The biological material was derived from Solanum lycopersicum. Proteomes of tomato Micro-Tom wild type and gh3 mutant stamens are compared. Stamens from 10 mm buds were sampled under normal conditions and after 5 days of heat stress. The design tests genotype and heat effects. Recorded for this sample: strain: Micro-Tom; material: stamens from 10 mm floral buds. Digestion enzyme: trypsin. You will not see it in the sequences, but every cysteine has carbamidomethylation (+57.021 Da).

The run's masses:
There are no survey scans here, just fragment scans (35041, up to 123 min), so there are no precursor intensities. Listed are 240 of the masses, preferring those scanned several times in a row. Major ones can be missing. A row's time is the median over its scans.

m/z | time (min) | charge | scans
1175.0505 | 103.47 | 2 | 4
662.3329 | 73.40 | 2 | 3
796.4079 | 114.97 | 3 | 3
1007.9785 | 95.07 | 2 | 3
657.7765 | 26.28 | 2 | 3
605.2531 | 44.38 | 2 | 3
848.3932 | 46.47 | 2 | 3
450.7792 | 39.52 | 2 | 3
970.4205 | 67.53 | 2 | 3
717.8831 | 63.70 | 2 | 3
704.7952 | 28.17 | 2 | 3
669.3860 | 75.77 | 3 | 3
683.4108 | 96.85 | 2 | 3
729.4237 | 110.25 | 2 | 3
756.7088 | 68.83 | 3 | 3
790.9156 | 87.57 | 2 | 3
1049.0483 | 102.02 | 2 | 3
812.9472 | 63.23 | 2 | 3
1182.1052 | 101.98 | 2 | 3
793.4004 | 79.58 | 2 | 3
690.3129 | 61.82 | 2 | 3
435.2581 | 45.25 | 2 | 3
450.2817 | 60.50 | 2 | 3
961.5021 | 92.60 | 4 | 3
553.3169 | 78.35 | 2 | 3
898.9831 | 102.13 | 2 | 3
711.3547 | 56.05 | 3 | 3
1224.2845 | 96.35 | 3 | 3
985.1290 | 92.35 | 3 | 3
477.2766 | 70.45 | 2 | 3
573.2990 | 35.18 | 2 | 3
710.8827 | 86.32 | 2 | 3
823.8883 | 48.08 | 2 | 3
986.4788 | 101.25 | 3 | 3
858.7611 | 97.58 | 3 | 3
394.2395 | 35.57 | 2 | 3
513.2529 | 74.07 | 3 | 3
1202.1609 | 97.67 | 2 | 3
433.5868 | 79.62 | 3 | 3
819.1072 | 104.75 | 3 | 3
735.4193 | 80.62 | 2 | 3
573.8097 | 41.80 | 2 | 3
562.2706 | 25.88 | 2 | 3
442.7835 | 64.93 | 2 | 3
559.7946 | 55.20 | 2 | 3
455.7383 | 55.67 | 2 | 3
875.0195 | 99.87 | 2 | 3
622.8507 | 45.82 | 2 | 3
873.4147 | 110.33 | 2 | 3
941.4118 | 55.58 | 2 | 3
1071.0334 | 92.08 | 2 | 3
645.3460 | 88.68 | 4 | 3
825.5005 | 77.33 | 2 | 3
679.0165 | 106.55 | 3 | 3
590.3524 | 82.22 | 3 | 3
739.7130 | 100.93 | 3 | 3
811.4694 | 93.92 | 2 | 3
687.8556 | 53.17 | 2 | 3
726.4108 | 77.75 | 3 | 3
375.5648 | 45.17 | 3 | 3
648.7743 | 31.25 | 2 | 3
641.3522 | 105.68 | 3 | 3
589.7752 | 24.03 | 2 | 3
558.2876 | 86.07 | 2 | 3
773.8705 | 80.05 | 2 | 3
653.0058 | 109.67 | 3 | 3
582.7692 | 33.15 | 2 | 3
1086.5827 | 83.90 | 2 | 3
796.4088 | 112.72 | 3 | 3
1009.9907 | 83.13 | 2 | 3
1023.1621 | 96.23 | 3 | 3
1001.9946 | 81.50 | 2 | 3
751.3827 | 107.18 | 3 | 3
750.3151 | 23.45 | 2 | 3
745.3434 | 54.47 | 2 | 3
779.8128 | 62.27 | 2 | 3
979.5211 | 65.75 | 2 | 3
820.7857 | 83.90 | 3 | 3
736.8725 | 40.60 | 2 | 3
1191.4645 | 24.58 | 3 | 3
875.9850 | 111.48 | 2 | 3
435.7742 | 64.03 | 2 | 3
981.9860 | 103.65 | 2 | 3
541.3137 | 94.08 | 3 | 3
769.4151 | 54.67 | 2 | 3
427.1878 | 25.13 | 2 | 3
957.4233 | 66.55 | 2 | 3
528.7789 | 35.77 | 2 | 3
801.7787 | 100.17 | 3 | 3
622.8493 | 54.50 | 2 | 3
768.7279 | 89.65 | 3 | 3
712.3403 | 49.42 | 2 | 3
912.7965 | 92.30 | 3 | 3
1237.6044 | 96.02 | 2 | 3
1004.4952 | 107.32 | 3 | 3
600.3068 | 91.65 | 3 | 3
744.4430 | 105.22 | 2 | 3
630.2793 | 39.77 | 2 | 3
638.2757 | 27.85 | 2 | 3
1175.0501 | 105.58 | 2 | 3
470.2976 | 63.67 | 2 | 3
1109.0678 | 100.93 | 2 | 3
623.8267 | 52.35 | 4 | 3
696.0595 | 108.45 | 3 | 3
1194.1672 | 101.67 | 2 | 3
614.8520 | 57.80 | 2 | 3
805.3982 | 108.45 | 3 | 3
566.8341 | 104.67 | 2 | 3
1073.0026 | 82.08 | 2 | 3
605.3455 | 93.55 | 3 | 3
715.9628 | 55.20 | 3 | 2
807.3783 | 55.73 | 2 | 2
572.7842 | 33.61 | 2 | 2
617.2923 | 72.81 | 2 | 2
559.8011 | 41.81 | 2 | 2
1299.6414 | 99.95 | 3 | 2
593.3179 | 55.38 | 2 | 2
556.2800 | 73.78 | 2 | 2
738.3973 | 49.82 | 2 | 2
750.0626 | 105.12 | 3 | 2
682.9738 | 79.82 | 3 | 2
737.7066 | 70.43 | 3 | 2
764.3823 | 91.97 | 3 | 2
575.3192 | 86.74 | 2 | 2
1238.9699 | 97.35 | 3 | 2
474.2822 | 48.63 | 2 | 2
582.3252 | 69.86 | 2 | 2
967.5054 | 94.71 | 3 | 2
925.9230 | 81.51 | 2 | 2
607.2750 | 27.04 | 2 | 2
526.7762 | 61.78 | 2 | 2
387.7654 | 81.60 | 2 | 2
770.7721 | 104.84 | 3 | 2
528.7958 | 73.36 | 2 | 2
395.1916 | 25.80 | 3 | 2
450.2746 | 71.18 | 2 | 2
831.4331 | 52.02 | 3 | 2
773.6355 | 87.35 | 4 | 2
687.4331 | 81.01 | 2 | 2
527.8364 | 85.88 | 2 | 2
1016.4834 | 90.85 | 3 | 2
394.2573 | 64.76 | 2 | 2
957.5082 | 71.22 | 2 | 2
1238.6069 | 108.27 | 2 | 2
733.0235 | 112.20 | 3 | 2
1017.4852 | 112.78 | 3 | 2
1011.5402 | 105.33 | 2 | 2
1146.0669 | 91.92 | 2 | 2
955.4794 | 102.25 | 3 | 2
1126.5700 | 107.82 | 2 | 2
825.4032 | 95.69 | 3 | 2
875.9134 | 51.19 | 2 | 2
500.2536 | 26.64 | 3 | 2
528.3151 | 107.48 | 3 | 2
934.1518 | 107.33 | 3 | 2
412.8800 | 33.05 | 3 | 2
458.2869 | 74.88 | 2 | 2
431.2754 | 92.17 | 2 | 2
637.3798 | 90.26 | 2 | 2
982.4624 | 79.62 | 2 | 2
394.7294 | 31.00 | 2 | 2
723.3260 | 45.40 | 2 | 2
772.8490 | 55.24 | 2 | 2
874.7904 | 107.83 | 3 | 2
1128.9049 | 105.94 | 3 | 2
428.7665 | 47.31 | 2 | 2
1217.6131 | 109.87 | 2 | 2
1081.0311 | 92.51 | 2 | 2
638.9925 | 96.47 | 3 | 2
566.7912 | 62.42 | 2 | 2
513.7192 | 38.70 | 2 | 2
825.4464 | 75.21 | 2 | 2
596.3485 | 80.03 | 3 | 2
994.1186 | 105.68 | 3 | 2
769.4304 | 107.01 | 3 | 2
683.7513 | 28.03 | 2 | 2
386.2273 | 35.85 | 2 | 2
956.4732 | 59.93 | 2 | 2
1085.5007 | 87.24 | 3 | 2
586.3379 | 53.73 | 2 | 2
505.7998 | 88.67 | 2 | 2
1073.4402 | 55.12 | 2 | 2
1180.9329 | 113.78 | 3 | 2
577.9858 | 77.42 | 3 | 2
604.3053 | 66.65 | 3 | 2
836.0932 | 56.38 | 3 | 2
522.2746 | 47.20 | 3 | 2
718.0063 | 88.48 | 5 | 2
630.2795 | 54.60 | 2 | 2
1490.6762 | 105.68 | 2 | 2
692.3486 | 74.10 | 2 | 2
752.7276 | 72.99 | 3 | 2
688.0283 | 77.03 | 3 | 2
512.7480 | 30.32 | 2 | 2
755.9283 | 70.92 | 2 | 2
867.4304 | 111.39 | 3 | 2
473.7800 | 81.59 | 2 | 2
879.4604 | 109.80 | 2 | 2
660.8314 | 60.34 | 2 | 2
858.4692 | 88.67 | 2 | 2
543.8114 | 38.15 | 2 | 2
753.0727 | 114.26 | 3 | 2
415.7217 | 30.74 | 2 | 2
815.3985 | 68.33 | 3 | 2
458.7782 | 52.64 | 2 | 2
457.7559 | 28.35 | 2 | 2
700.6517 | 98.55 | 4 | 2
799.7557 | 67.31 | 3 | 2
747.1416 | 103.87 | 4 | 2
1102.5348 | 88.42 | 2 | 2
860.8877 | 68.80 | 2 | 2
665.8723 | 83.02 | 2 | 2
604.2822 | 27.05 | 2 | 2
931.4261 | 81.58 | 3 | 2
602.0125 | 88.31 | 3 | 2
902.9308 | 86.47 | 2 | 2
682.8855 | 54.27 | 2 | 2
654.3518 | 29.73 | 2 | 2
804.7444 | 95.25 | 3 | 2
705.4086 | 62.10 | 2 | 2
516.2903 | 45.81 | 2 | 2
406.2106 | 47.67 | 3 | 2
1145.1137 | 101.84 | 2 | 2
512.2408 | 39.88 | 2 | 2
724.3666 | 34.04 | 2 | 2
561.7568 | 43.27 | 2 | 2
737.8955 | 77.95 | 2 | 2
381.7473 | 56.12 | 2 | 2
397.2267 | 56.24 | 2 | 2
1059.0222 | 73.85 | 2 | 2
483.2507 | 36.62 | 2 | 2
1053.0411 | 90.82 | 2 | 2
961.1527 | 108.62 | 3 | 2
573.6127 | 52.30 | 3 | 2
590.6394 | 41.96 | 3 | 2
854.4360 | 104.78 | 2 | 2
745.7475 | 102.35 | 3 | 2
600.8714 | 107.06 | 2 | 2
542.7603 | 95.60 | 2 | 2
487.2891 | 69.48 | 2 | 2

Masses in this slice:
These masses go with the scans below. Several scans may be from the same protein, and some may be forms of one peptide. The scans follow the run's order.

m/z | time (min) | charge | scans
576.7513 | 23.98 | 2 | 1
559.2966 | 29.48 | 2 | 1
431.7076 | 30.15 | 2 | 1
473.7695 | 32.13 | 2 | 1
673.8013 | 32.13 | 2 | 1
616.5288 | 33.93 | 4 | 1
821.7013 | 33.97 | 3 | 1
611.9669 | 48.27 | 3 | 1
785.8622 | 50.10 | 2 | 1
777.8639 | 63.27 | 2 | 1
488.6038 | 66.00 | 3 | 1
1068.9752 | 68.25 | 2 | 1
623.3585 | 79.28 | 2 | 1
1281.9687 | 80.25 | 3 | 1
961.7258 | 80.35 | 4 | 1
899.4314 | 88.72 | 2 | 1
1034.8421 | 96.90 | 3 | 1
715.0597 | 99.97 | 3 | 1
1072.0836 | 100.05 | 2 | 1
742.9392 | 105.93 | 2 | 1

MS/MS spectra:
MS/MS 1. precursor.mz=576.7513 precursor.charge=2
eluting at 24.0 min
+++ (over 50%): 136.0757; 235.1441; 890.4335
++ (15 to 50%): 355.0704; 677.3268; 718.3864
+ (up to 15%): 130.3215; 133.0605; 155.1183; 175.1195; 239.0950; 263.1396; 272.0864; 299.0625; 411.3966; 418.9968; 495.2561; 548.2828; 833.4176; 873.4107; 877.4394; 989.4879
Interpretation: DCSIEASSQR (prob. 90%)
Protein: alpha-L-fucosidase (A0A3Q7FFW4)
Fragment assignments:
  677.3268 y6
  877.4394 y8
  175.1195 y1
  548.2828 y5

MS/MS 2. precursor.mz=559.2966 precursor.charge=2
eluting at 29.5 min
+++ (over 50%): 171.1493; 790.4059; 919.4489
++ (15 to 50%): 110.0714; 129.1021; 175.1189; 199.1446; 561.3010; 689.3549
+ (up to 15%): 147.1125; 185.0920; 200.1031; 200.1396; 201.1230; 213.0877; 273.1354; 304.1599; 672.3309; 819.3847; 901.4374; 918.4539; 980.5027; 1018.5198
Interpretation: VVETQGSLER (prob. 99%)
Protein: Nucleoporin NSP1-like C-terminal domain-containing protein (LOC101264859, A0A3Q7EJY5)
Fragment assignments:
  919.4489 y8
  171.1493 a2
  790.4059 y7
  561.3010 y5
  175.1189 y1
  199.1446 b2
  689.3549 y6
  901.4374 y8-18
  672.3309 y6-17
  201.1230 internal SL
  1018.5198 y9
  304.1599 y2

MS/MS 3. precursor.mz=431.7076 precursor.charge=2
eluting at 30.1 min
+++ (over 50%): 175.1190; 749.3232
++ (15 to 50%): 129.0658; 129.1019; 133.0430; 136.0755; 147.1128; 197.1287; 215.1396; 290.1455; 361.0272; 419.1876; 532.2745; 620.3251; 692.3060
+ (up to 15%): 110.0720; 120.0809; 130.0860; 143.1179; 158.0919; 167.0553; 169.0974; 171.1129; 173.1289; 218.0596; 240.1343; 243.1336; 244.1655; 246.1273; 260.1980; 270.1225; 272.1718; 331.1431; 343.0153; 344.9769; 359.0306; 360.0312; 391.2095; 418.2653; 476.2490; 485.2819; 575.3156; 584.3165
Interpretation: LGCIEDR (prob. 99%)
Protein: Histidine kinase/HSP90-like ATPase domain-containing protein (LOC101254814, A0A3Q7HA43)
Fragment assignments:
  749.3232 y6
  175.1190 y1
  532.2745 y4
  692.3060 y5
  419.1876 y3
  290.1455 y2
  133.0430 imm(C(cam))
  215.1396 internal IE-28
  218.0596 internal GC
  158.0919 y1-17
  171.1129 b2
  143.1179 a2
  331.1431 b3
  243.1336 internal IE

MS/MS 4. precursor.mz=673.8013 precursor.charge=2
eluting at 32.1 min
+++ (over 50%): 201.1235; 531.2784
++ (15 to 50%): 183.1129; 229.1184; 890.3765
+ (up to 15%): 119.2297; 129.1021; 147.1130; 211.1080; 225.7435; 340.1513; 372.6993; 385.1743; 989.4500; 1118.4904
Interpretation: EVEVDEDPSEAK (prob. 90%)
Protein: Histidine kinase/HSP90-like ATPase domain-containing protein (LOC101254814, A0A3Q7HA43)
Fragment assignments:
  531.2784 y5
  201.1235 a2
  890.3765 y8
  229.1184 b2
  340.1513 b3-18
  989.4500 y9
  129.1021 y1-18
  385.1743 internal PSEA
  211.1080 b2-18
  1118.4904 y10
  147.1130 y1

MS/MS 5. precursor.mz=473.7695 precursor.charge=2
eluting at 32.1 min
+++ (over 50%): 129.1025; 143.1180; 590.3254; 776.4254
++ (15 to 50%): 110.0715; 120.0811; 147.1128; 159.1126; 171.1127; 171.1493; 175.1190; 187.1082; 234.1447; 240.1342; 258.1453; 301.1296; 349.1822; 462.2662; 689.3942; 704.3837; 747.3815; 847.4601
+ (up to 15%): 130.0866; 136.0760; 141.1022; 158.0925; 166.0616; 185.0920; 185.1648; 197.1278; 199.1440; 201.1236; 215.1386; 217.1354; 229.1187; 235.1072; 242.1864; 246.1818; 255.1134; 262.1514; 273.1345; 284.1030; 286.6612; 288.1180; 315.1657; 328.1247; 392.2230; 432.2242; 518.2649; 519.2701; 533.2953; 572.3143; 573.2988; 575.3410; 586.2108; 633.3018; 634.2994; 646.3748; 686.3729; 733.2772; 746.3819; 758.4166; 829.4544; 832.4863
Interpretation: VASVQISSR (prob. 99%)
Protein: Histidine kinase/HSP90-like ATPase domain-containing protein (LOC101254814, A0A3Q7HA43)
Fragment assignments:
  776.4254 y7
  590.3254 y5
  143.1180 a2
  847.4601 y8
  462.2662 y4
  171.1127 b2
  240.1342 b3-18
  349.1822 y3
  689.3942 y6
  159.1126 internal SV-28
  175.1190 y1
  258.1453 b3
  187.1082 internal SV
  573.2988 y5-17
  201.1236 internal IS
  572.3143 y5-18
  262.1514 y2
  158.0925 y1-17
  758.4166 y7-18
  315.1657 internal SVQ
  829.4544 y8-18
  286.6612 y5-18^2+

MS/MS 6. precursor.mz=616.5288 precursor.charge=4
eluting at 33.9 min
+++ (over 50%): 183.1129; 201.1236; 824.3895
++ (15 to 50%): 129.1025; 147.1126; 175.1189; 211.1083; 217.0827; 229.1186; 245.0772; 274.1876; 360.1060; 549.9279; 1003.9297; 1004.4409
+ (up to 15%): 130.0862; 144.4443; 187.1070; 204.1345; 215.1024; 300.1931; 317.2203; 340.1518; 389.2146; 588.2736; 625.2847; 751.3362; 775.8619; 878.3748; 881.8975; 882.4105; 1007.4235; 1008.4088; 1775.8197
Interpretation: EVEVDEDPSEAKKEGEDETAEK (prob. 90%)
Protein: Histidine kinase/HSP90-like ATPase domain-containing protein (LOC101254814, A0A3Q7HA43)
Fragment assignments:
  824.3895 y15^2+
  201.1236 a2
  129.1025 y1-18
  549.9279 y15^3+
  147.1126 y1
  211.1083 b2-18
  229.1186 b2
  245.0772 internal DE
  217.0827 internal SE
  1003.9297 y18^2+
  360.1060 internal DED
  775.8619 y14^2+
  878.3748 y8
  881.8975 y16^2+
  340.1518 b3-18
  187.1070 internal VD-28
  215.1024 internal VD
  1007.4235 y9
  588.2736 y16^3+
  130.0862 y1-17

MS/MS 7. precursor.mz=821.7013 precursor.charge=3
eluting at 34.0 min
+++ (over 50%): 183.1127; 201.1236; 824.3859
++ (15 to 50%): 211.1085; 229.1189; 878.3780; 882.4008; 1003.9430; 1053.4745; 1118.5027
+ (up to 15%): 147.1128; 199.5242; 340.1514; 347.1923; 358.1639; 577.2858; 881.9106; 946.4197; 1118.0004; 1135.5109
The same neutral mass as scan 6, at another charge and at about the same time. The peaks in common include that scan's b2, y1, y8, y15^2+, y16^2+ and y18^2+.
Interpretation: EVEVDEDPSEAKKEGEDETAEK (prob. 99%)
Protein: Histidine kinase/HSP90-like ATPase domain-containing protein (LOC101254814, A0A3Q7HA43)
Fragment assignments:
  824.3859 y15^2+
  201.1236 a2
  211.1085 b2-18
  1003.9430 y18^2+
  229.1189 b2
  1118.5027 y10-17
  1053.4745 y19^2+
  878.3780 y8
  946.4197 y17^2+
  340.1514 b3-18
  1135.5109 y10
  577.2858 y5
  881.9106 y16^2+
  358.1639 b3
  1118.0004 y20^2+
  347.1923 y3
  147.1128 y1

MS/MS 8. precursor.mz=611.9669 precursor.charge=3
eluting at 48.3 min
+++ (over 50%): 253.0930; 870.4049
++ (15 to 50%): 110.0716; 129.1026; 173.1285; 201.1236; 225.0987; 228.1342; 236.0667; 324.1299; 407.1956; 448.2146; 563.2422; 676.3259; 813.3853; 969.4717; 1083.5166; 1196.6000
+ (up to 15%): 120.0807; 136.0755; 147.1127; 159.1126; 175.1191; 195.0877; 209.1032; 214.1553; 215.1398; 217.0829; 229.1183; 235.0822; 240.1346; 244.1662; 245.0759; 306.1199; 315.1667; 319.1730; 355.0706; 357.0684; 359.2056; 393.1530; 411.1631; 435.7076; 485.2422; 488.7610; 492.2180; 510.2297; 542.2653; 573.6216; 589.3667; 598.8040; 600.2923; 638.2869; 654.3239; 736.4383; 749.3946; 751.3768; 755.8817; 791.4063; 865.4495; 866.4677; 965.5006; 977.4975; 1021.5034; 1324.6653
Interpretation: DHASVQLNVGHLDESGR (prob. 99%)
Protein: 40S ribosomal protein S21 (LOC101245249, A0A3Q7G7P4)
Fragment assignments:
  253.0930 b2
  870.4049 y8
  110.0716 imm(H)
  676.3259 y6
  324.1299 b3
  1083.5166 y10
  201.1236 internal LD-28
  563.2422 y5
  813.3853 y7
  225.0987 a2
  448.2146 y4
  407.1956 y7^2+
  969.4717 y9
  228.1342 internal VQ
  1196.6000 y11
  435.7076 y8^2+
  638.2869 b6
  654.3239 y12-17^2+
  492.2180 b5-18
  319.1730 y3
  751.3768 b7
  315.1667 internal SVQ
  411.1631 b4
  1021.5034 b10
  393.1530 b4-18
  235.0822 b2-18
  791.4063 y15^2+
  755.8817 y14^2+
  510.2297 b5
  175.1191 y1
  306.1199 b3-18
  542.2653 y10^2+
  195.0877 internal GH
  598.8040 y11^2+
  229.1183 internal LD
  485.2422 y9^2+
  217.0829 internal ES
  573.6216 y16^3+
  245.0759 internal DE
  209.1032 internal HA
  1324.6653 y12

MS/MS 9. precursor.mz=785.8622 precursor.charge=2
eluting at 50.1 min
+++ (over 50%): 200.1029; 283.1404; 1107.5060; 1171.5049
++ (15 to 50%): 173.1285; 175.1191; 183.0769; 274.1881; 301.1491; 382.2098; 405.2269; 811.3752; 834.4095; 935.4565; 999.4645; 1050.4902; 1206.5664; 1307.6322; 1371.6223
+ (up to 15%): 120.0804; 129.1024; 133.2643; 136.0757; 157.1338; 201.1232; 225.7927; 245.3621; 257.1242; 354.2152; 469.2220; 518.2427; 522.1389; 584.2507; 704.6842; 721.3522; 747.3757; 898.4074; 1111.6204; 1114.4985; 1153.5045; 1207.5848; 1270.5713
Interpretation: AQTVGDTSNLDFM(+15.99)R (prob. 99%)
Protein: Histidine kinase/HSP90-like ATPase domain-containing protein (LOC101254814, A0A3Q7HA43)
Fragment assignments:
  1107.5060 y10-64
  200.1029 b2
  283.1404 b3-18
  1171.5049 y10
  301.1491 b3
  935.4565 y8-64
  173.1285 internal TV-28
  175.1191 y1
  183.0769 b2-17
  1371.6223 y12
  999.4645 y8
  1050.4902 y9-64
  834.4095 y7-64
  382.2098 b4-18
  405.2269 y3-64
  811.3752 y6
  898.4074 y7
  469.2220 y3
  201.1232 internal TV
  1153.5045 y10-18
  120.0804 imm(F)
  1270.5713 y11
  747.3757 y6-64
  584.2507 y4

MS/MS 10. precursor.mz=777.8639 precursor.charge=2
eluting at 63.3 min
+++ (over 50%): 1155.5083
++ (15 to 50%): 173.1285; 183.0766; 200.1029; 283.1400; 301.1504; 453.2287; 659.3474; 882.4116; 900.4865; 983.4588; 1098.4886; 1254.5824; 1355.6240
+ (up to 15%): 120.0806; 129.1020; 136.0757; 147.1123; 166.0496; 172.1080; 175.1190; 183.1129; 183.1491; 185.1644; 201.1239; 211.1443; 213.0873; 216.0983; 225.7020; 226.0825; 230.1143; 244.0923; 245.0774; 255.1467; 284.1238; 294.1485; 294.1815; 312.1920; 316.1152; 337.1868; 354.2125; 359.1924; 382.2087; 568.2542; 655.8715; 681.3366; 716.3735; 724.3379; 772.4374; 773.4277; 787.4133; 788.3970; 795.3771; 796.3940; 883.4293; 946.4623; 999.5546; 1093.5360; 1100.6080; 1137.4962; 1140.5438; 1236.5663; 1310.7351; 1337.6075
Relative to scan 9, this peptide measures about 16.00 Da lighter. Recurring here: that scan's b2, b3 and y1. Moved by the same mass: that scan's y3 to 453.2287, y4 to 568.2542, y6 to 795.3771, y7 to 882.4116, y8 to 983.4588.
Interpretation: AQTVGDTSNLDFMR (prob. 99%)
Protein: Histidine kinase/HSP90-like ATPase domain-containing protein (LOC101254814, A0A3Q7HA43)
Fragment assignments:
  1155.5083 y10
  200.1029 b2
  983.4588 y8
  1355.6240 y12
  283.1400 b3-18
  1254.5824 y11
  173.1285 internal TV-28
  453.2287 y3
  301.1504 b3
  183.0766 b2-17
  882.4116 y7
  1098.4886 y9
  175.1190 y1
  201.1239 internal TV
  568.2542 y4
  120.0806 imm(F)
  382.2087 b4-18
  795.3771 y6
  183.1129 internal TV-18
  1137.4962 y10-18
  284.1238 b3-17
  172.1080 a2
  681.3366 y5
  1236.5663 y11-18
  230.1143 internal QT
  1337.6075 y12-18
Apparently also in the isolation window: NEPLTVQLPGTQTR, 2+, precursor 777.42. Ions: b2 244.0923, y6 659.3474, y8 900.4865, y9 999.5546, y10 1100.6080, y12 1310.7351

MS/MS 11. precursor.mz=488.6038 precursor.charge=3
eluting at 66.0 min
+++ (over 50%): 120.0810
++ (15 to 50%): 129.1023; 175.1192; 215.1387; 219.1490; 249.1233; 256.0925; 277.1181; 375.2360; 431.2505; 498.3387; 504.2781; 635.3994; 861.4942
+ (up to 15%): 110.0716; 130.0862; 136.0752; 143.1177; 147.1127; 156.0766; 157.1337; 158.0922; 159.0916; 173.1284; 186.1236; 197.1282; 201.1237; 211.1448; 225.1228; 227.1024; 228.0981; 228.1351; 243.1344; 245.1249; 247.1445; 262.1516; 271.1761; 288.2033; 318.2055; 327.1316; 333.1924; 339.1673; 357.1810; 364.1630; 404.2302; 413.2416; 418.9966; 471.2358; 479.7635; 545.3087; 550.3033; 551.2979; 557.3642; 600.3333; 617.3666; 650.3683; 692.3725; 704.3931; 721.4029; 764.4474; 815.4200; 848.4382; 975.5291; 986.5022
Interpretation: VFEINPEHPIIR (prob. 99%)
Protein: Histidine kinase/HSP90-like ATPase domain-containing protein (LOC101254814, A0A3Q7HA43)
Fragment assignments:
  120.0810 imm(F)
  861.4942 y7
  498.3387 y4
  219.1490 a2
  635.3994 y5
  175.1192 y1
  277.1181 internal FE
  431.2505 y7^2+
  215.1387 internal EI-28
  249.1233 internal FE-28
  975.5291 y8
  318.2055 y5^2+
  110.0716 imm(H)
  247.1445 b2
  243.1344 internal EI
  158.0922 y1-17
  288.2033 y2
  764.4474 y6
  228.1351 internal IN
  225.1228 internal EI-18
  479.7635 y8-17^2+
  364.1630 internal PEH
  211.1448 internal PI
  600.3333 y10-18^2+
  271.1761 y2-17
  227.1024 internal PE

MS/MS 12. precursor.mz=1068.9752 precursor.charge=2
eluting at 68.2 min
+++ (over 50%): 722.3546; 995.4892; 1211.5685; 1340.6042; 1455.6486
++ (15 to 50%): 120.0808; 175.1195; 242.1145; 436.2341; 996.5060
Interpretation: ATSFFQDESESSVSAQFNR (prob. 90%)
Protein: Reticulon-like protein (LOC101259405, A0A3Q7J301)
Fragment assignments:
  1211.5685 y11
  1455.6486 y13
  722.3546 y6
  995.4892 y9
  1340.6042 y12
  120.0808 imm(F)
  436.2341 y3
  242.1145 b3-18
  175.1195 y1

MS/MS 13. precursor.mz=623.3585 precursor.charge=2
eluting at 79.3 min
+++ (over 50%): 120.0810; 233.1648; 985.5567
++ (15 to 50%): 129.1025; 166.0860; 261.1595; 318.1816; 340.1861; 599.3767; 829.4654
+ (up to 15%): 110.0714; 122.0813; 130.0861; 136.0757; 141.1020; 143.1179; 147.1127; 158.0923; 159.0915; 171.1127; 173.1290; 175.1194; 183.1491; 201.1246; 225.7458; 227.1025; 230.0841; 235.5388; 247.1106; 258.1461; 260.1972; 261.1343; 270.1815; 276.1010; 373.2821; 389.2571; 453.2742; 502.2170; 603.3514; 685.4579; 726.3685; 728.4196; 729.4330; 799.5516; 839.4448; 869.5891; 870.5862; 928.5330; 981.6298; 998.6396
Interpretation: FLGVTEPELLK (prob. 99%)
Protein: Histidine kinase/HSP90-like ATPase domain-containing protein (LOC101254814, A0A3Q7HA43)
Fragment assignments:
  120.0810 imm(F)
  233.1648 a2
  985.5567 y9
  599.3767 y5
  829.4654 y7
  261.1595 b2
  318.1816 b3
  129.1025 y1-18
  340.1861 internal PEL
  147.1127 y1
  373.2821 y3
  227.1025 internal EP
  201.1246 internal VT
  258.1461 internal GVT
  453.2742 internal PELL
  728.4196 y6
  171.1127 internal LG
  173.1290 internal VT-28
  928.5330 y8
  260.1972 y2
  143.1179 internal LG-28
  270.1815 internal LGV
  130.0861 y1-17

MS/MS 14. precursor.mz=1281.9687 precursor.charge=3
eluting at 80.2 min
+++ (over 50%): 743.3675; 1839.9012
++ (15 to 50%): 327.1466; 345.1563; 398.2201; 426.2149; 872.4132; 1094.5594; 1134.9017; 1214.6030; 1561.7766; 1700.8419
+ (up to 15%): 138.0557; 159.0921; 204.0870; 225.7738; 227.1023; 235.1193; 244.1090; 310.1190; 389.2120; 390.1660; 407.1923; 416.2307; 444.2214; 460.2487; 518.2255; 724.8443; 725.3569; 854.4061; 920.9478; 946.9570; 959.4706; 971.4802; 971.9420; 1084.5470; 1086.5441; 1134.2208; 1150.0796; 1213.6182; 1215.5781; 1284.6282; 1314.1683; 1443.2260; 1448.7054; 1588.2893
Interpretation: WGTVPEYQQQAIQQPHIPETVEAEIVEPGEAGGQK (prob. 90%)
Protein: Histidine kinase/HSP90-like ATPase domain-containing protein (LOC101254814, A0A3Q7HA43)
Fragment assignments:
  743.3675 y8
  1839.9012 y18
  345.1563 b3
  327.1466 b3-18
  1700.8419 y31^2+
  872.4132 y9
  426.2149 b4-18
  460.2487 y5
  235.1193 internal PH
  159.0921 imm(W)
  1213.6182 y12
  244.1090 b2
  971.4802 y10
  416.2307 a4
  1284.6282 y13
  1314.1683 y25^2+
  1084.5470 y11
  854.4061 y9-18
  390.1660 internal PEY
  725.3569 y8-18
  389.2120 y4
  518.2255 internal PEYQ
  227.1023 internal PE
  444.2214 b4

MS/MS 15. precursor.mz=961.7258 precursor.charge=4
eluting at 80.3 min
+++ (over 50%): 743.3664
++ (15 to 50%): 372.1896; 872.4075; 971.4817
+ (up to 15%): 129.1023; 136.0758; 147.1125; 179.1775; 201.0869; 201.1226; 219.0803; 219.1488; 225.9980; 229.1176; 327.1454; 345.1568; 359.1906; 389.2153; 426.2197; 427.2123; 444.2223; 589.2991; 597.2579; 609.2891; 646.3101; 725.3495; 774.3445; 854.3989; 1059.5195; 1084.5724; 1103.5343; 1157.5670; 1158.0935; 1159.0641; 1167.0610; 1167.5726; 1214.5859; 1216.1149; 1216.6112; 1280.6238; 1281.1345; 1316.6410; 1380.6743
The same neutral mass as scan 14, at another charge and at about the same time. Shared peaks include that scan's b3, b4, y4, y8, y9 and y10.
Interpretation: WGTVPEYQQQAIQQPHIPETVEAEIVEPGEAGGQK (prob. 90%)
Protein: Histidine kinase/HSP90-like ATPase domain-containing protein (LOC101254814, A0A3Q7HA43)
Fragment assignments:
  743.3664 y8
  971.4817 y10
  872.4075 y9
  372.1896 y8^2+
  854.3989 y9-18
  1380.6743 b24^2+
  646.3101 y7
  1216.6112 b21^2+ 13C
  1281.1345 b22^2+ 13C
  426.2197 b4-18
  1216.1149 b21^2+
  345.1568 b3
  389.2153 y4
  1158.0935 y22^2+
  201.0869 internal EA
  1084.5724 y11
  1157.5670 b20-18^2+
  201.1226 internal TV
  129.1023 y1-18
  1280.6238 b22^2+
  327.1454 b3-18
  774.3445 internal PEYQQQ
  589.2991 y6
  725.3495 y8-18
  147.1125 y1
  444.2223 b4
  229.1176 internal VE
  136.0758 imm(Y)

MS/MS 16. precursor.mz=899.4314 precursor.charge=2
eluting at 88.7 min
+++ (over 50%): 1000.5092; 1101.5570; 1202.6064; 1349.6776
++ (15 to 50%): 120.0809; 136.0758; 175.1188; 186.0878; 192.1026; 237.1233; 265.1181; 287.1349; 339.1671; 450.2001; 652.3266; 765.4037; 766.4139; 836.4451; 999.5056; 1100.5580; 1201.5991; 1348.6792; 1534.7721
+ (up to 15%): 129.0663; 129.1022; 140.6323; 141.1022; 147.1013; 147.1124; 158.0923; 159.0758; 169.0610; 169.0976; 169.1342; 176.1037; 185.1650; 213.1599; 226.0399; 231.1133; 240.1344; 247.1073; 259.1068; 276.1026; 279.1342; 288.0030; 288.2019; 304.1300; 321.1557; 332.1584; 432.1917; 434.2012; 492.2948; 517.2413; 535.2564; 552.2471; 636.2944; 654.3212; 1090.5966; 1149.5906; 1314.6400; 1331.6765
Interpretation: YTGQFTTYALCGFIR (prob. 99%)
Protein: 40S ribosomal protein S21 (LOC101245249, A0A3Q7G7P4)
Fragment assignments:
  1201.5991 y10
  836.4451 y7
  136.0758 imm(Y)
  265.1181 b2
  237.1233 a2
  1100.5580 y9
  999.5056 y8
  175.1188 y1
  1348.6792 y11
  287.1349 internal TGQ
  186.0878 internal GQ
  652.3266 y5
  765.4037 y6
  450.2001 b4
  120.0809 imm(F)
  304.1300 b3-18
  492.2948 y4
  247.1073 b2-18
  159.0758 internal TG
  434.2012 internal TGQF
  432.1917 b4-18
  288.2019 y2
  158.0923 y1-17

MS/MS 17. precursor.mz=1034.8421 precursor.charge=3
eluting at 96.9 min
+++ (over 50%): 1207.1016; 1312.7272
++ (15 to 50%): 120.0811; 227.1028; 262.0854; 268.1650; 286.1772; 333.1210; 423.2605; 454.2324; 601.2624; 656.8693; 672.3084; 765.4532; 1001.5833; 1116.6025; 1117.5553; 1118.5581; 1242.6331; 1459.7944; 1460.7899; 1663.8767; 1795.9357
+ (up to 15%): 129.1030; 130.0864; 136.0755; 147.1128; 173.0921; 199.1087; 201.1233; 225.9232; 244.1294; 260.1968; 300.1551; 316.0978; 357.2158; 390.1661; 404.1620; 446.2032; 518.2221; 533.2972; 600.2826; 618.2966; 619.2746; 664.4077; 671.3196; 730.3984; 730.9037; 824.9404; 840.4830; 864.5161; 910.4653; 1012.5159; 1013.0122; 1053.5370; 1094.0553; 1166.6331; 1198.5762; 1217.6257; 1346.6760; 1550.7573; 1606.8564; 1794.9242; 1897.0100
Interpretation: unidentified

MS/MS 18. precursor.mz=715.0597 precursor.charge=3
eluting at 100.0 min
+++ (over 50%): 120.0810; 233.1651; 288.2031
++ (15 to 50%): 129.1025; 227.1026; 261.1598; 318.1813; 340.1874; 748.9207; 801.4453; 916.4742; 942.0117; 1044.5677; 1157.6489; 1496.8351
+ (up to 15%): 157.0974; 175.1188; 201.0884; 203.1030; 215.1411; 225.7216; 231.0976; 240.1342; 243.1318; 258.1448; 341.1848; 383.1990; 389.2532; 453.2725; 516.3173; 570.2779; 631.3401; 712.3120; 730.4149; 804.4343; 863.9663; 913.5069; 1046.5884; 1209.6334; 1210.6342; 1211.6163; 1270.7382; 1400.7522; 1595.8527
Against scan 13, this peptide measures about 897.45 Da heavier. Recurring here: scan 13's b2 and b3. Moved by the same mass: scan 13's y1 to 1044.5677 (y9 here), y2 to 1157.6489 (y10 here), y3 to 1270.7382 (y11 here), y5 to 1496.8351 (y13 here).
Interpretation: FLGVTEPELLKDAVDLDIR (prob. 99%)
Protein: Histidine kinase/HSP90-like ATPase domain-containing protein (LOC101254814, A0A3Q7HA43)
Fragment assignments:
  120.0810 imm(F)
  288.2031 y2
  233.1651 a2
  748.9207 y13^2+
  1044.5677 y9
  261.1598 b2
  916.4742 y8
  1496.8351 y13
  942.0117 y17^2+
  318.1813 b3
  1157.6489 y10
  340.1874 internal PEL
  801.4453 y7
  227.1026 internal EP
  129.1025 internal GV-28
  863.9663 y15^2+
  240.1342 internal GVT-18
  516.3173 y4
  258.1448 internal GVT
  175.1188 y1
  631.3401 y5
  730.4149 y6
  804.4343 y14-18^2+
  1270.7382 y11
  203.1030 internal TE-28
  231.0976 internal TE
  215.1411 internal EL-28
  913.5069 y16^2+
  453.2725 internal PELL
  157.0974 internal GV
  243.1318 internal EL

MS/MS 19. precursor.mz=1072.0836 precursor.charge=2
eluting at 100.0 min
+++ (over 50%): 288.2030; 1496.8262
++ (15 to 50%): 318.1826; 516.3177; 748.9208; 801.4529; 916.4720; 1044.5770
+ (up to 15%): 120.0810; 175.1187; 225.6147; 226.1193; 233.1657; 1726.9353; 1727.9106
The same neutral mass as scan 18, in a different charge state and at about the same time. The peaks in common include scan 18's y1, y2, y4, y7, y8, y9, y13 and y13^2+.
Interpretation: FLGVTEPELLKDAVDLDIR (prob. 99%)
Protein: Histidine kinase/HSP90-like ATPase domain-containing protein (LOC101254814, A0A3Q7HA43)
Fragment assignments:
  288.2030 y2
  1496.8262 y13
  801.4529 y7
  1044.5770 y9
  318.1826 b3
  516.3177 y4
  916.4720 y8
  748.9208 y13^2+
  1726.9353 y15
  120.0810 imm(F)
  233.1657 a2
  175.1187 y1

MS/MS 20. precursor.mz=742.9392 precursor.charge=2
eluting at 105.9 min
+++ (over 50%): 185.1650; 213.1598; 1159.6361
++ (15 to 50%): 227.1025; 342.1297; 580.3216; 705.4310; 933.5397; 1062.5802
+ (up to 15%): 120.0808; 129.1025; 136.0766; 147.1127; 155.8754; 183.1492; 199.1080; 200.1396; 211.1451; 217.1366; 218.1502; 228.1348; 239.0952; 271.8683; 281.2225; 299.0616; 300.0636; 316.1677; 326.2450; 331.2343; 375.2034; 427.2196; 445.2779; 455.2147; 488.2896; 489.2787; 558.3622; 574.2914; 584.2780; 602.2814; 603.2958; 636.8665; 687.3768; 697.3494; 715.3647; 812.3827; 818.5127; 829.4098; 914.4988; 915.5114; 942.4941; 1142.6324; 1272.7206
Interpretation: LVLPEDLFINIAK (prob. 99%)
Protein: Reticulon-like protein (LOC101259405, A0A3Q7J301)
Fragment assignments:
  213.1598 b2
  185.1650 a2
  1159.6361 y10
  580.3216 y10^2+
  933.5397 y8
  342.1297 internal PED
  1062.5802 y9
  227.1025 internal PE
  705.4310 y6
  445.2779 y4
  602.2814 internal PEDLF
  218.1502 y2
  1272.7206 y11
  558.3622 y5
  818.5127 y7
  199.1080 internal PE-28
  455.2147 internal LPED
  715.3647 internal PEDLFI
  147.1127 y1
  636.8665 y11^2+
  129.1025 y1-18
  183.1492 internal LP-28
  200.1396 y2-18
  228.1348 internal IN
  326.2450 b3
  331.2343 y3
  375.2034 internal FIN
  488.2896 internal LFIN
  211.1451 internal LP
  120.0808 imm(F)

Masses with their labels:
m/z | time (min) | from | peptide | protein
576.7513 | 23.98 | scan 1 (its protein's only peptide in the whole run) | DCSIEASSQR | alpha-L-fucosidase (A0A3Q7FFW4) (rests on one peptide)
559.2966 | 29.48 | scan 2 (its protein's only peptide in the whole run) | VVETQGSLER | Nucleoporin NSP1-like C-terminal domain-containing protein (A0A3Q7EJY5) (rests on one peptide)
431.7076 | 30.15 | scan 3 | LGCIEDR | Histidine kinase/HSP90-like ATPase domain-containing protein (A0A3Q7HA43)
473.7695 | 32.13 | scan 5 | VASVQISSR | Histidine kinase/HSP90-like ATPase domain-containing protein (A0A3Q7HA43)
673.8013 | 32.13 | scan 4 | EVEVDEDPSEAK | Histidine kinase/HSP90-like ATPase domain-containing protein (A0A3Q7HA43)
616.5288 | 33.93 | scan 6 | EVEVDEDPSEAKKEGEDETAEK | Histidine kinase/HSP90-like ATPase domain-containing protein (A0A3Q7HA43)
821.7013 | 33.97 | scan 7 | EVEVDEDPSEAKKEGEDETAEK | Histidine kinase/HSP90-like ATPase domain-containing protein (A0A3Q7HA43)
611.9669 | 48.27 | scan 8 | DHASVQLNVGHLDESGR | 40S ribosomal protein S21 (A0A3Q7G7P4)
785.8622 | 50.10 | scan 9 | AQTVGDTSNLDFM(+15.99)R | Histidine kinase/HSP90-like ATPase domain-containing protein (A0A3Q7HA43)
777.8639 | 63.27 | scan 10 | AQTVGDTSNLDFMR | Histidine kinase/HSP90-like ATPase domain-containing protein (A0A3Q7HA43)
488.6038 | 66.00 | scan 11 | VFEINPEHPIIR | Histidine kinase/HSP90-like ATPase domain-containing protein (A0A3Q7HA43)
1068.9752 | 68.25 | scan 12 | ATSFFQDESESSVSAQFNR | Reticulon-like protein (A0A3Q7J301)
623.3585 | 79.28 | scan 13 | FLGVTEPELLK | Histidine kinase/HSP90-like ATPase domain-containing protein (A0A3Q7HA43)
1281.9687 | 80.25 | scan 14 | WGTVPEYQQQAIQQPHIPETVEAEIVEPGEAGGQK | Histidine kinase/HSP90-like ATPase domain-containing protein (A0A3Q7HA43)
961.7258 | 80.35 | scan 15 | WGTVPEYQQQAIQQPHIPETVEAEIVEPGEAGGQK | Histidine kinase/HSP90-like ATPase domain-containing protein (A0A3Q7HA43)
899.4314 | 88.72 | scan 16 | YTGQFTTYALCGFIR | 40S ribosomal protein S21 (A0A3Q7G7P4)
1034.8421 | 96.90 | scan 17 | unknown | -
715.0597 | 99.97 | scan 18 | FLGVTEPELLKDAVDLDIR | Histidine kinase/HSP90-like ATPase domain-containing protein (A0A3Q7HA43)
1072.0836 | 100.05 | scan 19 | FLGVTEPELLKDAVDLDIR | Histidine kinase/HSP90-like ATPase domain-containing protein (A0A3Q7HA43)
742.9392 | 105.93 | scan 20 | LVLPEDLFINIAK | Reticulon-like protein (A0A3Q7J301)

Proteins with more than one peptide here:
- Scans 3, 4, 5, 6, 7, 9, 10, 11, 13, 14, 15, 18 and 19: 9 peptides of Histidine kinase/HSP90-like ATPase domain-containing protein (LOC101254814, A0A3Q7HA43). These scans cover residues 134-152, 310-331, 509-515, 643-651, 676-689, 693-704 and 760-794 of its 794 residues.
- Scans 8 and 16: 2 peptides of 40S ribosomal protein S21 (LOC101245249, A0A3Q7G7P4). These scans cover residues 28-59 of its 82 residues.
- Scans 12 and 20: 2 peptides of Reticulon-like protein (LOC101259405, A0A3Q7J301). These scans cover residues 27-45 and 129-141 of its 247 residues.